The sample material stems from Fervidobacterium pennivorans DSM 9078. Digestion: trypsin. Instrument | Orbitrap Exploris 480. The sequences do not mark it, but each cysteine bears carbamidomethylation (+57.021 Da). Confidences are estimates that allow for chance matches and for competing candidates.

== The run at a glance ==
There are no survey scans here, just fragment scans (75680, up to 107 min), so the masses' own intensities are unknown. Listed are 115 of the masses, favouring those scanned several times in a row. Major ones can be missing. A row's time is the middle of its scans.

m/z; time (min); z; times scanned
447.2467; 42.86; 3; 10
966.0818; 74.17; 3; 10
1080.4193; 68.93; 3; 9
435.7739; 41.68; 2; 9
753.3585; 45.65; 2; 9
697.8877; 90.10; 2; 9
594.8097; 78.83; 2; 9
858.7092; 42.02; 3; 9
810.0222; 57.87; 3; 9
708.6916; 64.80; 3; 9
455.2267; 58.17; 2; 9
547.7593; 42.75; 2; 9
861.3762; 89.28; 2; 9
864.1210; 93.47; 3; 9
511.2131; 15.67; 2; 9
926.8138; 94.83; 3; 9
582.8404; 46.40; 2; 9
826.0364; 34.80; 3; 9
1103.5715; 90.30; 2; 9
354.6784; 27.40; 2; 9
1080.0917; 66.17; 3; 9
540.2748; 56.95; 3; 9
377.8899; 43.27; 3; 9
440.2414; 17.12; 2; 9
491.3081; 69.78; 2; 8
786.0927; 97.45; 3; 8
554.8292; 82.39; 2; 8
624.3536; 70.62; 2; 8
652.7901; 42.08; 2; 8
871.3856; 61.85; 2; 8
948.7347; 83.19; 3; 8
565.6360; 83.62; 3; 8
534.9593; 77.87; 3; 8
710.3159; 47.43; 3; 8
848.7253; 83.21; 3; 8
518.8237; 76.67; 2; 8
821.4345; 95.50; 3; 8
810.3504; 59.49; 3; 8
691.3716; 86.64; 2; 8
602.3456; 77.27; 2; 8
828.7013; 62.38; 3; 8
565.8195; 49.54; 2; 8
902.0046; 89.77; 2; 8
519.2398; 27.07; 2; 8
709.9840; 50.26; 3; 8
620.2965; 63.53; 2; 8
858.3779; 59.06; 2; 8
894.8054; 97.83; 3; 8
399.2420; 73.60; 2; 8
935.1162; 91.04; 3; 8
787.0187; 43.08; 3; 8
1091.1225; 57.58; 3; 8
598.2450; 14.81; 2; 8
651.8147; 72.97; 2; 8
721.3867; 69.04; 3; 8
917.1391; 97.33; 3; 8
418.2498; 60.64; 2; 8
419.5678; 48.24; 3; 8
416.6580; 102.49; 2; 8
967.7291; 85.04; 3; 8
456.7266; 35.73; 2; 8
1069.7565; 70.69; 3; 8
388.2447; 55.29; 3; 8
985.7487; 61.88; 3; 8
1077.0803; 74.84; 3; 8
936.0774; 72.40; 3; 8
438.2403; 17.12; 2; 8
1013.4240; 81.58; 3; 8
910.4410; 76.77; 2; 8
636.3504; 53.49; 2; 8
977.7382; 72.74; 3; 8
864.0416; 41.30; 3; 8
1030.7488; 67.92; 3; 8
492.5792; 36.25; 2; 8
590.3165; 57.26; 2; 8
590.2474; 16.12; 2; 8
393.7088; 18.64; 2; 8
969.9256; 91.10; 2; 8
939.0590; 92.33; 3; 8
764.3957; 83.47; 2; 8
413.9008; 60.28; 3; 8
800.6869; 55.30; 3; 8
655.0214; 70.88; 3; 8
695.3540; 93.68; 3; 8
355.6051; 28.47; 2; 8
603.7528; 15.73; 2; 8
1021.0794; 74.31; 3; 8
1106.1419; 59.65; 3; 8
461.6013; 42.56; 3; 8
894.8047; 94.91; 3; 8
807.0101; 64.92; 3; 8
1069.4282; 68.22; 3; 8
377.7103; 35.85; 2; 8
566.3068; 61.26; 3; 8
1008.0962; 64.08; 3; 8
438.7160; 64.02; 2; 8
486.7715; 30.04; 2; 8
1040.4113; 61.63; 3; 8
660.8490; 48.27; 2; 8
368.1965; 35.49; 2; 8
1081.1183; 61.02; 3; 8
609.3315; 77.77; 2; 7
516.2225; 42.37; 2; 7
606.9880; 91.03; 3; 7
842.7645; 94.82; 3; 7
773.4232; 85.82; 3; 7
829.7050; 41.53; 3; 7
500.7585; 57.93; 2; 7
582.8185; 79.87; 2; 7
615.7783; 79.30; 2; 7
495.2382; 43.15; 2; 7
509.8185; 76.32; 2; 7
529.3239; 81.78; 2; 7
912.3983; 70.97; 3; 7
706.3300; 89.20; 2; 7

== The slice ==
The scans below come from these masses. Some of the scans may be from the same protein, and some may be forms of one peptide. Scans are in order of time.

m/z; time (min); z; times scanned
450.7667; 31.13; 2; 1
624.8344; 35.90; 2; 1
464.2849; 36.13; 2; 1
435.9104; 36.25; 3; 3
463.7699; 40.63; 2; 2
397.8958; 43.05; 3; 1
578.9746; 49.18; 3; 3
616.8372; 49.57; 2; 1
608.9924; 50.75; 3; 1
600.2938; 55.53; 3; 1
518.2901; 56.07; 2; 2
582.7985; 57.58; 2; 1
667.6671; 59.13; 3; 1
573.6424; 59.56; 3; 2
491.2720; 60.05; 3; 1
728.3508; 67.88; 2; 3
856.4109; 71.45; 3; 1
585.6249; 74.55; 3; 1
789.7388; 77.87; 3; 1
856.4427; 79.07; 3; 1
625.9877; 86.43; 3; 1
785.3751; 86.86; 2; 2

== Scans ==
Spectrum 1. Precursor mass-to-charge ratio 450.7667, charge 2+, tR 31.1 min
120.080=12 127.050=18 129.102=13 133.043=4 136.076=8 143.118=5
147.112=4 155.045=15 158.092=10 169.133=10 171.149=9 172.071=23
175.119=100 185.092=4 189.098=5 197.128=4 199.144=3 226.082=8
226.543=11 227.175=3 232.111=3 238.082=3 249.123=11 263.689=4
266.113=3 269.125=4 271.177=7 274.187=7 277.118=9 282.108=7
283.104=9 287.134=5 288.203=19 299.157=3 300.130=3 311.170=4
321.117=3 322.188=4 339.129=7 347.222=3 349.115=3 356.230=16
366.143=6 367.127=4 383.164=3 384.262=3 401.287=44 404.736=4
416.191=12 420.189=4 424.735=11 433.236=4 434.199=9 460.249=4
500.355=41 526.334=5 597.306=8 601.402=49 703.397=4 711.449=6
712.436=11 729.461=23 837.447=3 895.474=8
Peak identities: none
Leading candidate: no confident match

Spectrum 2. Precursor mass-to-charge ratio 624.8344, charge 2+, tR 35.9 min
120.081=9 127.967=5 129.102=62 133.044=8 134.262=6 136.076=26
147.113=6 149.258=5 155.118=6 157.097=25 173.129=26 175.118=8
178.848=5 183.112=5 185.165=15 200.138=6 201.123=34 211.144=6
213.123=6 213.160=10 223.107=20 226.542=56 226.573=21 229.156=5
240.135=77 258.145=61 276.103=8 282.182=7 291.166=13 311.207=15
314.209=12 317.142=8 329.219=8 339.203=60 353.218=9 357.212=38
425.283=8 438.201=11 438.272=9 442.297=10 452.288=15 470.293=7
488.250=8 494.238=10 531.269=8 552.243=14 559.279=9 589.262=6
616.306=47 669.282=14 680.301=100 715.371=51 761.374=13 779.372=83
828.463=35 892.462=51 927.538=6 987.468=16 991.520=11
Peak identities:
ion	m/z
y1	147.11
y3	291.17
y4	438.20
y5	552.24
y7	680.30
y8	779.37
y9	892.46
y10	991.52
b2	157.10
b3	258.15
b4	357.21
b5	470.29
y6-CH4SO	559.28
y7-CH4SO	616.31
y8-CH4SO	715.37
b3-H2O	240.14
b4-H2O	339.20
b5-H2O	452.29
a2	129.10
a4	329.22
int. VT-CO	173.13
int. VT-H2O	183.11
int. VI-CO	185.17
int. VT	201.12
int. VI	213.16
int. TVI	314.21
Leading candidate: GVTVIVGANM[Oxidation]SGK
ID confidence: secure, 99%

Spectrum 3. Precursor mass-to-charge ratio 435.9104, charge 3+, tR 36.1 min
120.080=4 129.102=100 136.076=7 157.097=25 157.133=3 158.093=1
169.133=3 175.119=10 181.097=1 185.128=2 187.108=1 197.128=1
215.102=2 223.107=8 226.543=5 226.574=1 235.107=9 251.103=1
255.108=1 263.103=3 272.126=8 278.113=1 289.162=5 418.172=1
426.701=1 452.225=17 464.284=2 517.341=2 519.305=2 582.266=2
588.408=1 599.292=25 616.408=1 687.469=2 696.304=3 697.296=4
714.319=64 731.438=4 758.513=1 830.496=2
Peak identities:
ion	m/z
y1	175.12
y4	517.34
y5	616.41
y6	731.44
y7	830.50
y8^2+	464.28
b2	251.10
y1-NH3	158.09
y9-H2O^2+	519.31
a2	223.11
immonium Y	136.08
Leading candidate: SYQPVDVTIKR
ID confidence: probable, 90%

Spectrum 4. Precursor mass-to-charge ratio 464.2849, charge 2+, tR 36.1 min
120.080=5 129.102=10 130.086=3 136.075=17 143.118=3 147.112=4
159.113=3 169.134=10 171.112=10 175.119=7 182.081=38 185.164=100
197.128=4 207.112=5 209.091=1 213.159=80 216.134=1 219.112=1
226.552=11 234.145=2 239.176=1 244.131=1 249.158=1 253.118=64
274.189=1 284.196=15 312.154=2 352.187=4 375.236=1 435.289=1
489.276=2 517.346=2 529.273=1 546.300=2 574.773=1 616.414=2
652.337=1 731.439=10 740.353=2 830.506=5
Relative to scan 3, this peptide measures about 378.15 Da lighter. The peaks in common include scan 3's y1, y4, y5, y6 and y7.
Peak identities:
ion	m/z
y1	175.12
y4	517.35
y5	616.41
y6	731.44
y7	830.51
b2	197.13
b3	312.15
a2	169.13
Leading candidate: PVDVTIKR
ID confidence: favoured, 80%
Also possible: other (outside chance, 20%)

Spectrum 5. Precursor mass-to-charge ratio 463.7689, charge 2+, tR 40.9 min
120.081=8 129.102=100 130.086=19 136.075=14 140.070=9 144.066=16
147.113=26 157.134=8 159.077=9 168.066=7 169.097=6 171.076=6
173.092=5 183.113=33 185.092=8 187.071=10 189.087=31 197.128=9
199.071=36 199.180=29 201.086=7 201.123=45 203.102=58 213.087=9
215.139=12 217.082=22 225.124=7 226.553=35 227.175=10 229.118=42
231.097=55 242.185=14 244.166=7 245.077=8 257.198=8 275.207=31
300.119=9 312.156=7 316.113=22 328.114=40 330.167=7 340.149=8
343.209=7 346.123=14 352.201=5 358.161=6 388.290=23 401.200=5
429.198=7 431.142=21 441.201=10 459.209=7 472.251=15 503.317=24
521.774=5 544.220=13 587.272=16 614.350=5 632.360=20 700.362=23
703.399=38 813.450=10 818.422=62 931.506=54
Peak identities:
ion	m/z
y3	343.21
y4	472.25
y5	587.27
y6	700.36
y7	813.45
b2	227.18
a2	199.18
Leading candidate: ILIDEPAR
ID confidence: probable, 85%
Also possible: other (outside chance, 15%)

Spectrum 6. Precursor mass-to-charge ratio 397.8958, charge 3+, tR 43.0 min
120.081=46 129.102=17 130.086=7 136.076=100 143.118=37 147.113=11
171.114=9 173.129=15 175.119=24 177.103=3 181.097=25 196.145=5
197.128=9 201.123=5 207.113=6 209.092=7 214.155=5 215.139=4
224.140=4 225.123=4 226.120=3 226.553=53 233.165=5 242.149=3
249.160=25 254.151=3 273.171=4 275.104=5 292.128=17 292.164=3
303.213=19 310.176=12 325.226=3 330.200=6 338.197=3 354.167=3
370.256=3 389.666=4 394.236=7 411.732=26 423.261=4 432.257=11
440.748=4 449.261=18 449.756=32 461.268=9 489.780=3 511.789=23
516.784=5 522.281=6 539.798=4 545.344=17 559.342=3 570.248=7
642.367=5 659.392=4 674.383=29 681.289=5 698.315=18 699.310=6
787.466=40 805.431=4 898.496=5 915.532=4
Peak identities:
ion	m/z
y1	175.12
y2	303.21
y3	432.26
y4	545.34
y4^2+	273.17
y5	674.38
y6	787.47
y6^2+	394.24
y7	915.53
y8^2+	539.80
y7-NH3	898.50
y7-H2O^2+	449.26
y7-NH3^2+	449.76
a2	249.16
int. QL-CO	214.16
int. QL	242.15
int. YQ	292.13
immonium Y	136.08
Leading candidate: LYQLELEKR
ID confidence: secure, 99%

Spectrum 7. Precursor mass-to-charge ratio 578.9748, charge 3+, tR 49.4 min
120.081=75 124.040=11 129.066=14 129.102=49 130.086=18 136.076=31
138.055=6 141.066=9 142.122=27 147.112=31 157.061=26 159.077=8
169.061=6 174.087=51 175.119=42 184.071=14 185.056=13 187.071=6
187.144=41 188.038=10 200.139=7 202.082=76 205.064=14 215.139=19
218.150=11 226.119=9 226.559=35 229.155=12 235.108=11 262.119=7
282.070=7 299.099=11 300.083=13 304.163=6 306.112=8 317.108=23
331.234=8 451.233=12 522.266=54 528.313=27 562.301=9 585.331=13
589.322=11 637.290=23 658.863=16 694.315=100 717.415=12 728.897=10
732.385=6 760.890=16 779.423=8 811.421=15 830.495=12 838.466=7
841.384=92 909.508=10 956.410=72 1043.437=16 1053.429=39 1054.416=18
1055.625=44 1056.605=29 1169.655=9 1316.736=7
Peak identities:
ion	m/z
y1	147.11
y2	218.15
y3	331.23
y5	589.32
y6	717.42
y7	830.50
y9	1055.63
y9^2+	528.31
y10	1169.66
y10^2+	585.33
y11	1316.74
y11^2+	658.86
y12^2+	732.39
y13^2+	760.89
y14^2+	811.42
b2	215.14
y1-H2O	129.10
y1-NH3	130.09
y2-H2O	200.14
y13-CH4SO^2+	728.90
y14-CH4SO^2+	779.42
a2	187.14
int. TGM[Oxidation]	306.11
immonium F	120.08
Leading candidate: ITGM[Oxidation]FNPQLKEELAK
ID confidence: secure, 99%
Probable second peptide in the scan: NSDFGDAFER/2 at m/z 579.25, with y1 175.12, b2 202.08, y2 304.16, b3 317.11, y3 451.23, y4 522.27, y6 694.32, y7 841.38, y8 956.41

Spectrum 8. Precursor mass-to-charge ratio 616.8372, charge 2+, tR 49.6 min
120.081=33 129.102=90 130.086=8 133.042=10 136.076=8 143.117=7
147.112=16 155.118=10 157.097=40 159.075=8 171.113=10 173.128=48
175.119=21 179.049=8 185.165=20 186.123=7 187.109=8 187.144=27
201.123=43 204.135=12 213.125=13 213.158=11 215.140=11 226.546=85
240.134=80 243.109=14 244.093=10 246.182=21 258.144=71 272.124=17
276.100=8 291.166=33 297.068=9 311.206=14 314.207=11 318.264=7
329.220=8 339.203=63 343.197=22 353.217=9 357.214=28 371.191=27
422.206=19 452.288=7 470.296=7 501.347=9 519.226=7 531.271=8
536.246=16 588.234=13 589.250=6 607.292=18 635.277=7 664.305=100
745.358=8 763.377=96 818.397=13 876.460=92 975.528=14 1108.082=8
Against scan 2, the neutral mass is about 15.99 Da lighter. The peaks in common include that scan's b2, b3, b4, b5, y1 and y3. Shifted by that mass: scan 2's y4 to 422.21, y5 to 536.25, y7 to 664.31, y8 to 763.38, y9 to 876.46.
Peak identities:
ion	m/z
y1	147.11
y2	204.14
y3	291.17
y4	422.21
y5	536.25
y6	607.29
y7	664.31
y8	763.38
y9	876.46
y10	975.53
b2	157.10
b3	258.14
b4	357.21
b5	470.30
y1-NH3	130.09
y2-H2O	186.12
y2-NH3	187.11
y5-NH3	519.23
y8-H2O	745.36
b3-H2O	240.13
b4-H2O	339.20
b5-H2O	452.29
a2	129.10
a4	329.22
int. VT-CO	173.13
int. VI-CO	185.17
int. VT	201.12
int. VI	213.16
int. GAN	243.11
int. MSG	276.10
int. TVI	314.21
Leading candidate: GVTVIVGANMSGK
ID confidence: secure, 99%

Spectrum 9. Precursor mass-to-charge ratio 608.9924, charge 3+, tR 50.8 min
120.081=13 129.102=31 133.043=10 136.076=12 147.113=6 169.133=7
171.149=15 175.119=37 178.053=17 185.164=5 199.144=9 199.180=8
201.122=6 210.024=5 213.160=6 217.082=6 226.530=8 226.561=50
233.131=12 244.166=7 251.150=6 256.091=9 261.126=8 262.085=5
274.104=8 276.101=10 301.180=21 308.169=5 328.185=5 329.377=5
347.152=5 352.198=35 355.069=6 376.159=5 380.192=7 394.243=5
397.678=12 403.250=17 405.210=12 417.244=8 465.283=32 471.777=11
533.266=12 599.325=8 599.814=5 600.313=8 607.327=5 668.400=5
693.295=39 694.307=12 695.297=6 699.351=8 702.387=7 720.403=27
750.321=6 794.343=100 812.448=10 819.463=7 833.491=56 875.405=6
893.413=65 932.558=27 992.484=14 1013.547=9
Peak identities:
ion	m/z
y1	175.12
y3	405.21
y4	533.27
y5	693.30
y5^2+	347.15
y6	794.34
y6^2+	397.68
y7	893.41
y8	992.48
b3	352.20
b4	465.28
b7	720.40
b8	833.49
b8^2+	417.24
b9	932.56
y7-H2O	875.41
b7-H2O	702.39
int. VV-CO	171.15
int. IV-CO	185.16
int. VV	199.14
int. VT	201.12
int. IV	213.16
int. HL	251.15
int. TC	262.09
immonium C(cam)	133.04
Leading candidate: ITHLPTGIVVTCQTER
ID confidence: secure, 99%

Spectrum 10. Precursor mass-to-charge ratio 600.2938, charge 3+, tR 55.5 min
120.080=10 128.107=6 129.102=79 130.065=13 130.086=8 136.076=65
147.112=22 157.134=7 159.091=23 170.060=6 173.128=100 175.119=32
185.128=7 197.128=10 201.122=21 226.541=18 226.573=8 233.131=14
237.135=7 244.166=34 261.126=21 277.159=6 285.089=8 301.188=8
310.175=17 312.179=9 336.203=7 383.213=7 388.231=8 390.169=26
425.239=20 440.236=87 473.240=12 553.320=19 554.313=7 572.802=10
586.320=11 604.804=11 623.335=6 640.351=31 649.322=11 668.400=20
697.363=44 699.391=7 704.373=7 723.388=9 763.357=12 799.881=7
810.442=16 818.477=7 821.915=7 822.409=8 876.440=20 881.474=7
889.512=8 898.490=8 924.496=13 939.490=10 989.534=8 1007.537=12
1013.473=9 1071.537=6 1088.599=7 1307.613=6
Peak identities:
ion	m/z
y1	147.11
y2	310.18
y3	473.24
y4	586.32
y10	1307.61
y13^2+	799.88
b2	201.12
y1-H2O	129.10
y1-NH3	130.09
a2	173.13
immonium Y	136.08
Leading candidate: TVGPHSQDDYLLYYK
ID confidence: probable, 90%

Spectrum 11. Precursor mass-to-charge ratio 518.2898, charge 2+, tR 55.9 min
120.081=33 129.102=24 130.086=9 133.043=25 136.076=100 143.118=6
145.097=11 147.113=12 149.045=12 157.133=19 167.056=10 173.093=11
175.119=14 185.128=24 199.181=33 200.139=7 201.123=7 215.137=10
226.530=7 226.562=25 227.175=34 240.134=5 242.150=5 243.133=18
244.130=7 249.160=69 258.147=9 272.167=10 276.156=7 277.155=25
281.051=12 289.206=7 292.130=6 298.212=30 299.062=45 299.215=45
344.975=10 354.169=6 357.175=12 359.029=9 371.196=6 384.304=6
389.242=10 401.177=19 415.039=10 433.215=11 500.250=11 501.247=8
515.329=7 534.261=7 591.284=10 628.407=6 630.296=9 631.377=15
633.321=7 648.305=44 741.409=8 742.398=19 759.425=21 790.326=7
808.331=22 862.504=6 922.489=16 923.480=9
Relative to scan 6, the neutral mass is about 156.10 Da lighter. Moved by the same mass: that scan's y2 to 147.11 (y1 here), y3 to 276.16 (y2 here), y4 to 389.24 (y3 here), y7 to 759.43 (y6 here).
Peak identities:
ion	m/z
y1	147.11
y2	276.16
y3	389.24
y6	759.43
y7	922.49
b2	277.16
y1-H2O	129.10
y1-NH3	130.09
y2-H2O	258.15
y6-H2O	741.41
y6-NH3	742.40
a2	249.16
immonium Y	136.08
Leading candidate: LYQLELEK
ID confidence: secure, 99%

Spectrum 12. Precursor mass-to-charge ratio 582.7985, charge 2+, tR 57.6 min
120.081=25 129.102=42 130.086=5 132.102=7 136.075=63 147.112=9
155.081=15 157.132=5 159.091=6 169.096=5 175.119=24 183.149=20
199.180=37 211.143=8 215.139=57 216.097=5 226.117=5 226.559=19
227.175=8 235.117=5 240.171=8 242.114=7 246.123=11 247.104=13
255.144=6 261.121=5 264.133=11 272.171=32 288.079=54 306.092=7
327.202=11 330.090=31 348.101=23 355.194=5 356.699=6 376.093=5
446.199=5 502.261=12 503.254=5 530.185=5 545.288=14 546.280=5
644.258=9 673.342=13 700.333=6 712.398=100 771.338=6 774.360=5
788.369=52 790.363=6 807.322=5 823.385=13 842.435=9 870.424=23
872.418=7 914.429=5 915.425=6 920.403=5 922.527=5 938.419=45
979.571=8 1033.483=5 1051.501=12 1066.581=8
Peak identities:
ion	m/z
y1	132.10
y6	823.39
y7	938.42
y8	1051.50
b2	227.18
b7	870.42
b8	1033.48
y7-H2O	920.40
a2	199.18
a7	842.44
immonium Y	136.08
Leading candidate: LLDERNEYL
ID confidence: favoured, 70%
Also possible: other (outside chance, 30%)

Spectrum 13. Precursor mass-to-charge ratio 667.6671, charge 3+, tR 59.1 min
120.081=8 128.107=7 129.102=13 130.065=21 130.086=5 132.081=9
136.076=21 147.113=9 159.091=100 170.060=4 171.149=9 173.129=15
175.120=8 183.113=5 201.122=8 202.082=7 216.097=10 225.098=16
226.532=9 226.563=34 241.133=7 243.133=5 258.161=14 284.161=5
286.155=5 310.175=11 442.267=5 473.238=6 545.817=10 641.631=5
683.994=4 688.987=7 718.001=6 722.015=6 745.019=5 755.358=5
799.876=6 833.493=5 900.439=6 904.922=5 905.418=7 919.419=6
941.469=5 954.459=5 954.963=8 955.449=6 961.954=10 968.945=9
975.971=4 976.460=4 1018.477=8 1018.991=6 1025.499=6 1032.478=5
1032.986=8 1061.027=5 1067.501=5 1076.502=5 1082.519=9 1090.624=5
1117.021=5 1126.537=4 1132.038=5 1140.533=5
Peak identities:
ion	m/z
y1	147.11
y2	310.18
y3	473.24
y13^2+	799.88
b2	201.12
y1-H2O	129.10
y1-NH3	130.09
b2-H2O	183.11
b3-H2O	284.16
b14-NH3^2+	755.36
a2	173.13
immonium Y	136.08
Leading candidate: VTTVGPHSQDDYLLYYK picked at isotope +2
ID confidence: probable, 90%

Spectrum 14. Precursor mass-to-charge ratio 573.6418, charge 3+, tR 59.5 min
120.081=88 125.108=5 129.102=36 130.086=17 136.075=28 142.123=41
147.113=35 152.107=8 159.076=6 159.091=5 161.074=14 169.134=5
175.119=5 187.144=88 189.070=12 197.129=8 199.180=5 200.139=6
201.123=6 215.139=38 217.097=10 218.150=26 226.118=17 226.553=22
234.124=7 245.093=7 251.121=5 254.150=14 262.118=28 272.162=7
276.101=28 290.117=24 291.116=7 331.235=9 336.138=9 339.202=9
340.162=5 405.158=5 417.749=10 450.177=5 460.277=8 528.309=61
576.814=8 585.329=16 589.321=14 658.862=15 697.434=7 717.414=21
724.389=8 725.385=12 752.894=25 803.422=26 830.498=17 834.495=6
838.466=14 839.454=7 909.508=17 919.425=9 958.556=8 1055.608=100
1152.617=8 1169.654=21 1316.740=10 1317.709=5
Against scan 7, the neutral mass is about 16.00 Da lighter. Shared peaks include that scan's y5, y6, y7, y9, y9^2+, y10, y10^2+ and y11^2+. Moved by the same mass, divided by the ion's charge: that scan's y12^2+ to 724.39, y13^2+ to 752.89, y14^2+ to 803.42.
Peak identities:
ion	m/z
y1	147.11
y2	218.15
y3	331.24
y4	460.28
y5	589.32
y6	717.41
y7	830.50
y8	958.56
y9	1055.61
y9^2+	528.31
y10	1169.65
y10^2+	585.33
y11^2+	658.86
y12^2+	724.39
y13^2+	752.89
y14^2+	803.42
b2	215.14
b3	272.16
y1-H2O	129.10
y1-NH3	130.09
y2-H2O	200.14
y2-NH3	201.12
y10-NH3	1152.62
y10-NH3^2+	576.81
b2-H2O	197.13
b3-H2O	254.15
a2	187.14
int. TG	159.08
int. GM-CO	161.07
int. GM	189.07
int. PQ	226.12
int. FN-CO	234.12
int. FN	262.12
int. TGM	290.12
int. GMF	336.14
int. PQL	339.20
int. NPQ	340.16
int. PQLKEE	725.39
immonium F	120.08
Leading candidate: ITGMFNPQLKEELAK
ID confidence: secure, 99%

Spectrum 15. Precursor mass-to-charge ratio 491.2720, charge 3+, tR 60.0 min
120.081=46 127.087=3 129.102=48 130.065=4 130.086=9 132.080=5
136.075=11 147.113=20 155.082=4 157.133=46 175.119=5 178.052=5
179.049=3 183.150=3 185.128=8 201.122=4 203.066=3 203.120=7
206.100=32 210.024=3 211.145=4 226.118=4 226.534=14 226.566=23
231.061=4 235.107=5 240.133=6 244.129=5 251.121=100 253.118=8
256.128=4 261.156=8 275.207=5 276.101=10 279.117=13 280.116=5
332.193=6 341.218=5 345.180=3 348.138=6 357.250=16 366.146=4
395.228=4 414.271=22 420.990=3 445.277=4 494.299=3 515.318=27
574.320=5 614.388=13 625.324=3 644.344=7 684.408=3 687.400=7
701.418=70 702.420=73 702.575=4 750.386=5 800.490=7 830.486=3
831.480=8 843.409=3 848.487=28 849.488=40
Peak identities:
ion	m/z
y1	147.11
y2	261.16
y3	332.19
y4	445.28
y5	574.32
y6	687.40
y7	800.49
y11^2+	644.34
b2	185.13
y1-H2O	129.10
y1-NH3	130.09
y2-NH3	244.13
a2	157.13
Leading candidate: AIDDEKLLEIANK
ID confidence: secure, 99%
Probable second peptide in the scan: MFSVTGPLK/2 at m/z 490.27, with b2 279.12, y3 357.25, b3 366.15, y4 414.27, y5 515.32, y6 614.39, y7 701.42, y8 848.49

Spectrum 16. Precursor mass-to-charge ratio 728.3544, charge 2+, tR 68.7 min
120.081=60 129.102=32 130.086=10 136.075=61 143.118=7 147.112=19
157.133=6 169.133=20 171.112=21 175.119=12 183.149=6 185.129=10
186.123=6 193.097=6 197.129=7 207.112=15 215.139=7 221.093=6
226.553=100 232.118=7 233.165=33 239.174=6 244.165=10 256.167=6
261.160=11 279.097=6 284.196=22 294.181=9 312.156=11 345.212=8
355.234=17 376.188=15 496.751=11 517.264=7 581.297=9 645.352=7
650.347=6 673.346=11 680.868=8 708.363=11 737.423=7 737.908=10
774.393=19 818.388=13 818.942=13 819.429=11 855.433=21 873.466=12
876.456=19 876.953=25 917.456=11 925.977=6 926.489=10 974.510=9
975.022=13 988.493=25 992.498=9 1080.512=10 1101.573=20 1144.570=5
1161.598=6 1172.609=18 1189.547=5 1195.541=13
Peak identities:
ion	m/z
y1	147.11
y7	818.39
y8	917.46
y9	1080.51
y10	1195.54
b2	261.16
b3	376.19
y1-H2O	129.10
y1-NH3	130.09
a2	233.17
immonium F	120.08
immonium Y	136.08
Leading candidate: FLDYVDQDIAEK
ID confidence: probable, 85%
Also possible: other (outside chance, 15%)

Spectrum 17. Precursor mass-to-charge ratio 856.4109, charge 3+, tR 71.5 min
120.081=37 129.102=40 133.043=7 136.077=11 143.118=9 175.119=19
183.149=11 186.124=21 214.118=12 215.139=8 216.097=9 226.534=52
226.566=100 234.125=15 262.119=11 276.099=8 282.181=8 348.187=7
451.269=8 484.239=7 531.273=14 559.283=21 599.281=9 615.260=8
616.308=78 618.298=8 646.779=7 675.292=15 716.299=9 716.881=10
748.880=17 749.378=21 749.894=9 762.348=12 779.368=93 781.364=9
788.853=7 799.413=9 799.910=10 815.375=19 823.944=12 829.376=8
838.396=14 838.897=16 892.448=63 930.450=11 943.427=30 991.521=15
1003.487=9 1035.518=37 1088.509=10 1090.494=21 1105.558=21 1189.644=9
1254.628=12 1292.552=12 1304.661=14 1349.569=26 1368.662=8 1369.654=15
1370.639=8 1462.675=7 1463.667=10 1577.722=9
Peak identities:
ion	m/z
y4	348.19
y6	559.28
y7	616.31
y8	779.37
y9	892.45
y10	991.52
y11	1105.56
b2	262.12
b5	615.26
b6	716.30
b7	815.38
b8	943.43
b9	1090.49
b11	1292.55
b11^2+	646.78
b12	1349.57
b12^2+	675.29
b13	1462.68
b14^2+	788.85
b15^2+	838.40
y1-H2O	129.10
y2-H2O	186.12
y7-NH3	599.28
y8-NH3	762.35
b15-H2O^2+	829.38
a2	234.13
int. NV	214.12
immonium F	120.08
immonium Y	136.08
b15^2+ iso1	838.90
b13 iso1	1463.67
Leading candidate: NFSEHTVQFSDGINVIYGPNGSGK
ID confidence: secure, 99%

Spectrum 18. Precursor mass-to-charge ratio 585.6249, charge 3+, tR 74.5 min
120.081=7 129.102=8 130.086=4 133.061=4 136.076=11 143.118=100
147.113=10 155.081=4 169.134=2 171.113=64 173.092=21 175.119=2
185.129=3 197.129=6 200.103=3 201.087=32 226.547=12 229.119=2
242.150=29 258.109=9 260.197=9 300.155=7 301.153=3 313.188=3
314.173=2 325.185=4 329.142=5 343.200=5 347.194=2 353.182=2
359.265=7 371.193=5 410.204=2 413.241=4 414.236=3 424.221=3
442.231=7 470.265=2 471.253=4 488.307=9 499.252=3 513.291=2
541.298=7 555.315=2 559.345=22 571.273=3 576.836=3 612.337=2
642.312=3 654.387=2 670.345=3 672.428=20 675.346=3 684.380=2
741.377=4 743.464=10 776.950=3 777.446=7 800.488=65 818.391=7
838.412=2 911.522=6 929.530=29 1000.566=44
Against scan 16, the neutral mass is about 299.16 Da heavier. Recurring here: scan 16's y1 and y7. Shifted by that mass: that scan's b3 to 675.35 (b6 here).
Peak identities:
ion	m/z
y1	147.11
y3	347.19
y7	818.39
b6	675.35
b7	838.41
y1-H2O	129.10
y1-NH3	130.09
immonium F	120.08
immonium Y	136.08
Leading candidate: GKNFLDYVDQDIAEK
ID confidence: probable, 90%

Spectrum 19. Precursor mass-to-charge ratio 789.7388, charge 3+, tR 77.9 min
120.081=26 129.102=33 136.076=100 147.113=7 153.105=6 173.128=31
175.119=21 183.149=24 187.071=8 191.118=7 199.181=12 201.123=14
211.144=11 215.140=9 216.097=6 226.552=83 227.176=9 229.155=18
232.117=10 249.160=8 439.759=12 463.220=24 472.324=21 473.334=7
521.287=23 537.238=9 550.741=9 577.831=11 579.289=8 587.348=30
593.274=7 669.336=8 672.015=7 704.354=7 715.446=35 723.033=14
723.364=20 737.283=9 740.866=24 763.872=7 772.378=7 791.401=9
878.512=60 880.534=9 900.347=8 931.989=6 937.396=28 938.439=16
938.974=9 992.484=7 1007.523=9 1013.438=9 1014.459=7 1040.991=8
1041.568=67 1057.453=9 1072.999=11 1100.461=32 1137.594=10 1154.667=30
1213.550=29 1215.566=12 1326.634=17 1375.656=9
Relative to scan 10, the neutral mass is about 568.34 Da heavier. Recurring here: scan 10's b2. Shifted by that mass: scan 10's y1 to 715.45 (y6 here), y2 to 878.51 (y7 here), y3 to 1041.57 (y8 here), y4 to 1154.67 (y9 here).
Peak identities:
ion	m/z
y1	175.12
y4	472.32
y5	587.35
y6	715.45
y7	878.51
y7^2+	439.76
y8	1041.57
y8^2+	521.29
y9	1154.67
y9^2+	577.83
y18^3+	723.03
b2	201.12
b6	579.29
b9	937.40
b10	1100.46
b10^2+	550.74
b11	1213.55
b12	1326.63
a2	173.13
int. LL-CO	199.18
int. SQ	216.10
int. LL	227.18
immonium Y	136.08
y18^3+ iso1	723.36
Leading candidate: TVGPHSQDDYLLYYKDLLAR
ID confidence: secure, 99%

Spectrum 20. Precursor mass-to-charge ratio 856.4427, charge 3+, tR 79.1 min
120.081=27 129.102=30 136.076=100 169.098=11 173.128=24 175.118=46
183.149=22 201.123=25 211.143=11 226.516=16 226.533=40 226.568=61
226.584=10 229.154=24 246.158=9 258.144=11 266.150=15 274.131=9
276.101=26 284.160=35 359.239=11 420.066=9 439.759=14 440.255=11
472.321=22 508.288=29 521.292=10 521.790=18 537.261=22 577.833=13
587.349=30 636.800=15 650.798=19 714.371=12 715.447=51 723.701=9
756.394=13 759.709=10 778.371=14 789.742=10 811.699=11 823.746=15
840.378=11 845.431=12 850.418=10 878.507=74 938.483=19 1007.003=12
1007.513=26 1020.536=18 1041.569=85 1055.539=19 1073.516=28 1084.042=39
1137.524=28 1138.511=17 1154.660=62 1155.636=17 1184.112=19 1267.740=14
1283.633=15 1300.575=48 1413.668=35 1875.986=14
Relative to scan 19, this peptide measures about 200.11 Da heavier. The peaks in common include scan 19's y5, y6, y7, y7^2+, y8, y8^2+, y9 and y9^2+. Moved by the same mass, divided by the ion's charge: that scan's b9 to 1137.52 (b11 here), b10 to 1300.58 (b12 here), b10^2+ to 650.80 (b12^2+ here), b11 to 1413.67 (b13 here), y18^3+ to 789.74 (y20^3+ here).
Peak identities:
ion	m/z
y1	175.12
y2	246.16
y3	359.24
y4	472.32
y5	587.35
y6	715.45
y7	878.51
y7^2+	439.76
y8	1041.57
y8^2+	521.29
y9	1154.66
y9^2+	577.83
y10	1267.74
y15^2+	938.48
y16^2+	1007.00
y17^2+	1055.54
y18^2+	1084.04
y20^2+	1184.11
y20^3+	789.74
b2	201.12
b11	1137.52
b12	1300.58
b12^2+	650.80
b13	1413.67
b3-H2O	284.16
b5-H2O	440.26
a2	173.13
int. TVG	258.14
immonium Y	136.08
y16^2+ iso1	1007.51
Leading candidate: VTTVGPHSQDDYLLYYKDLLAR
ID confidence: secure, 99%

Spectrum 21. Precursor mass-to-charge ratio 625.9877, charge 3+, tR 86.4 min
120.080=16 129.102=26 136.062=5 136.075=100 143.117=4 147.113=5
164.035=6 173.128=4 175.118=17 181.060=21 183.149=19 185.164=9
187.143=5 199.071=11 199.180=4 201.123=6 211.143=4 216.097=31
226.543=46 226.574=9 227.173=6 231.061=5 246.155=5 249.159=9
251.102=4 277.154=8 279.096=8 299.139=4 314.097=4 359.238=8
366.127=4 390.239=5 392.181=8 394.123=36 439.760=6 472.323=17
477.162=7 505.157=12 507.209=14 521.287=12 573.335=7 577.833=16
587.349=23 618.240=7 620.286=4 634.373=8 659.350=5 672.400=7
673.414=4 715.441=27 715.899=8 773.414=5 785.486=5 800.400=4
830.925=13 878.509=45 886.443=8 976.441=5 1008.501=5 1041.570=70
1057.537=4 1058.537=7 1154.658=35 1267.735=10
Against scan 19, the neutral mass is about 491.25 Da lighter. Recurring here: scan 19's y5, y6, y7, y7^2+, y8, y8^2+, y9 and y9^2+.
Peak identities:
ion	m/z
y1	175.12
y2	246.16
y3	359.24
y4	472.32
y5	587.35
y6	715.44
y7	878.51
y7^2+	439.76
y8	1041.57
y8^2+	521.29
y9	1154.66
y9^2+	577.83
y10	1267.74
y10^2+	634.37
y11^2+	715.90
y12^2+	773.41
y13^2+	830.93
b2	216.10
y14-NH3^2+	886.44
b2-NH3	199.07
b3-NH3	314.10
int. LL-CO	199.18
int. LL	227.17
int. DD	231.06
int. YL-CO	249.16
int. DY-CO	251.10
int. YL	277.15
int. DY	279.10
int. YLL	390.24
int. DYL	392.18
int. DDY	394.12
int. DDYL	507.21
immonium Y	136.08
Leading candidate: SQDDYLLYYKDLLAR
ID confidence: secure, 99%

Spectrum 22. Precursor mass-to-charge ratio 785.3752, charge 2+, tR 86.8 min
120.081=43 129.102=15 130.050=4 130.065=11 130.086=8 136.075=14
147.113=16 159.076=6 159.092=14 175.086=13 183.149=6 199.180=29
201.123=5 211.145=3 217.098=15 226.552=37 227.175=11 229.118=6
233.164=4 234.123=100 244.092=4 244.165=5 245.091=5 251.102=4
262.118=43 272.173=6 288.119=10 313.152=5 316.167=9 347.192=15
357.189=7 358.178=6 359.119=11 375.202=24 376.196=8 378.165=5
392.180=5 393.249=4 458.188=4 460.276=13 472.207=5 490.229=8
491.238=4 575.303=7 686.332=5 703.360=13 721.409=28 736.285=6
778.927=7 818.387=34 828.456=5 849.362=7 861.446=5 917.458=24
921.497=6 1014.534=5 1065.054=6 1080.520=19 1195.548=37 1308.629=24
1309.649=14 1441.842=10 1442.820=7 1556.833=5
Relative to scan 16, this peptide measures about 114.04 Da heavier. The peaks in common include that scan's y1, y7, y8, y9 and y10. Moved by the same mass: that scan's b2 to 375.20 (b3 here), b3 to 490.23 (b4 here).
Peak identities:
ion	m/z
y1	147.11
y3	347.19
y4	460.28
y5	575.30
y6	703.36
y7	818.39
y8	917.46
y9	1080.52
y10	1195.55
y11	1308.63
b2	262.12
b3	375.20
b4	490.23
y1-H2O	129.10
y1-NH3	130.09
y6-NH3	686.33
b2-NH3	245.09
b3-H2O	357.19
b3-NH3	358.18
a2	234.12
int. LD-CO	201.12
int. LD	229.12
int. DQ	244.09
int. DQD	359.12
int. DYV	378.17
int. LDY	392.18
int. VDQD	458.19
int. DQDI	472.21
immonium F	120.08
immonium Y	136.08
Leading candidate: NFLDYVDQDIAEK
ID confidence: secure, 99%

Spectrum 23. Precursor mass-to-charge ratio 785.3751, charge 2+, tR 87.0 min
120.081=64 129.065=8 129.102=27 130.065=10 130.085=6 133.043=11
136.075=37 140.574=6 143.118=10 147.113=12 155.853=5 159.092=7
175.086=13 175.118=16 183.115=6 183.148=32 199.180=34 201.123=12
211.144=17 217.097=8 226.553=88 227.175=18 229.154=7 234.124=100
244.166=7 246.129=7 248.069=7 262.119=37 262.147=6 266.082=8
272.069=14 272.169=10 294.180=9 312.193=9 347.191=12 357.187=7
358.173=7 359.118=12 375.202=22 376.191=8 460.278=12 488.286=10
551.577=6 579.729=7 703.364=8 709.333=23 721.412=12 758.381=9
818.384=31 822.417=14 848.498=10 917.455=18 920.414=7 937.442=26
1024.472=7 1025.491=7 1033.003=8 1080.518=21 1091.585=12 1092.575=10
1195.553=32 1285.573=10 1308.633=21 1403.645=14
The same precursor as scan 22 and at about the same time. Recurring here: that scan's y3, y4, y6, y7, y8, y9, y10 and y11.
Peak identities:
ion	m/z
y1	147.11
y3	347.19
y4	460.28
y6	703.36
y7	818.38
y8	917.46
y9	1080.52
y10	1195.55
y11	1308.63
b2	262.12
b3	375.20
y1-H2O	129.10
y1-NH3	130.09
b3-H2O	357.19
b3-NH3	358.17
a2	234.12
int. DQD	359.12
immonium F	120.08
immonium Y	136.08
Leading candidate: NFLDYVDQDIAEK
ID confidence: secure, 99%

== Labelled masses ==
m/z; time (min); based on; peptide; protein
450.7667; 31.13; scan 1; unknown; -
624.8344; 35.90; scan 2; GVTVIVGANM[Oxidation]SGK; Mismatch repair ATPase (MutS family) (H9UAY9)
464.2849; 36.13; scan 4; PVDVTIKR (uncertain); Mismatch repair ATPase (MutS family) (H9UAY9), if the peptide is right
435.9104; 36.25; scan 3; SYQPVDVTIKR; Mismatch repair ATPase (MutS family) (H9UAY9)
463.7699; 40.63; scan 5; ILIDEPAR; Mismatch repair ATPase (MutS family) (H9UAY9)
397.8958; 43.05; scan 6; LYQLELEKR; prfB
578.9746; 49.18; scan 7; ITGM[Oxidation]FNPQLKEELAK; Mismatch repair ATPase (MutS family) (H9UAY9)
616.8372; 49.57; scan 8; GVTVIVGANMSGK; Mismatch repair ATPase (MutS family) (H9UAY9)
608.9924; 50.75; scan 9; ITHLPTGIVVTCQTER; prfB
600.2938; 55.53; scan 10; TVGPHSQDDYLLYYK; recF
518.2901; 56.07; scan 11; LYQLELEK; prfB
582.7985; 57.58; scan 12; LLDERNEYL (uncertain); recF, if the peptide is right
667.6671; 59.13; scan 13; VTTVGPHSQDDYLLYYK picked at isotope +2; recF
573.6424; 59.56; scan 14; ITGMFNPQLKEELAK; Mismatch repair ATPase (MutS family) (H9UAY9)
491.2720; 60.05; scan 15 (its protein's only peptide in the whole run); AIDDEKLLEIANK; Vitamin B12 dependent methionine synthase (H9UB56) (rests on one peptide)
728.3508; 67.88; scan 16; FLDYVDQDIAEK; recF
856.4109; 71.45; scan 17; NFSEHTVQFSDGINVIYGPNGSGK; recF
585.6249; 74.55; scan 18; GKNFLDYVDQDIAEK; recF
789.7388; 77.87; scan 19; TVGPHSQDDYLLYYKDLLAR; recF
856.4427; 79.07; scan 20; VTTVGPHSQDDYLLYYKDLLAR; recF
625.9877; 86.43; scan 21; SQDDYLLYYKDLLAR; recF
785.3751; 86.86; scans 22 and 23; NFLDYVDQDIAEK; recF

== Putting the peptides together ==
- Scans 2, 3, 5, 7, 8 and 14: 4 peptides of Mismatch repair ATPase (MutS family) (Ferpe_0544, H9UAY9). These scans cover residues 261-275, 279-302 and 373-380 of its 488 residues. Scan 4 may belong here too.
- Scans 6, 9 and 11: 3 peptides of Peptide chain release factor 2 (prfB, H9UEY9). These scans cover residues 260-275 and 292-300 of its 369 residues.
- Scans 10, 13, 16, 17, 18, 19, 20, 21, 22 and 23: 9 peptides of DNA replication and repair protein RecF (recF, H9UDK5). These scans cover residues 18-41 and 228-264 of its 342 residues. Scan 12 may belong here too.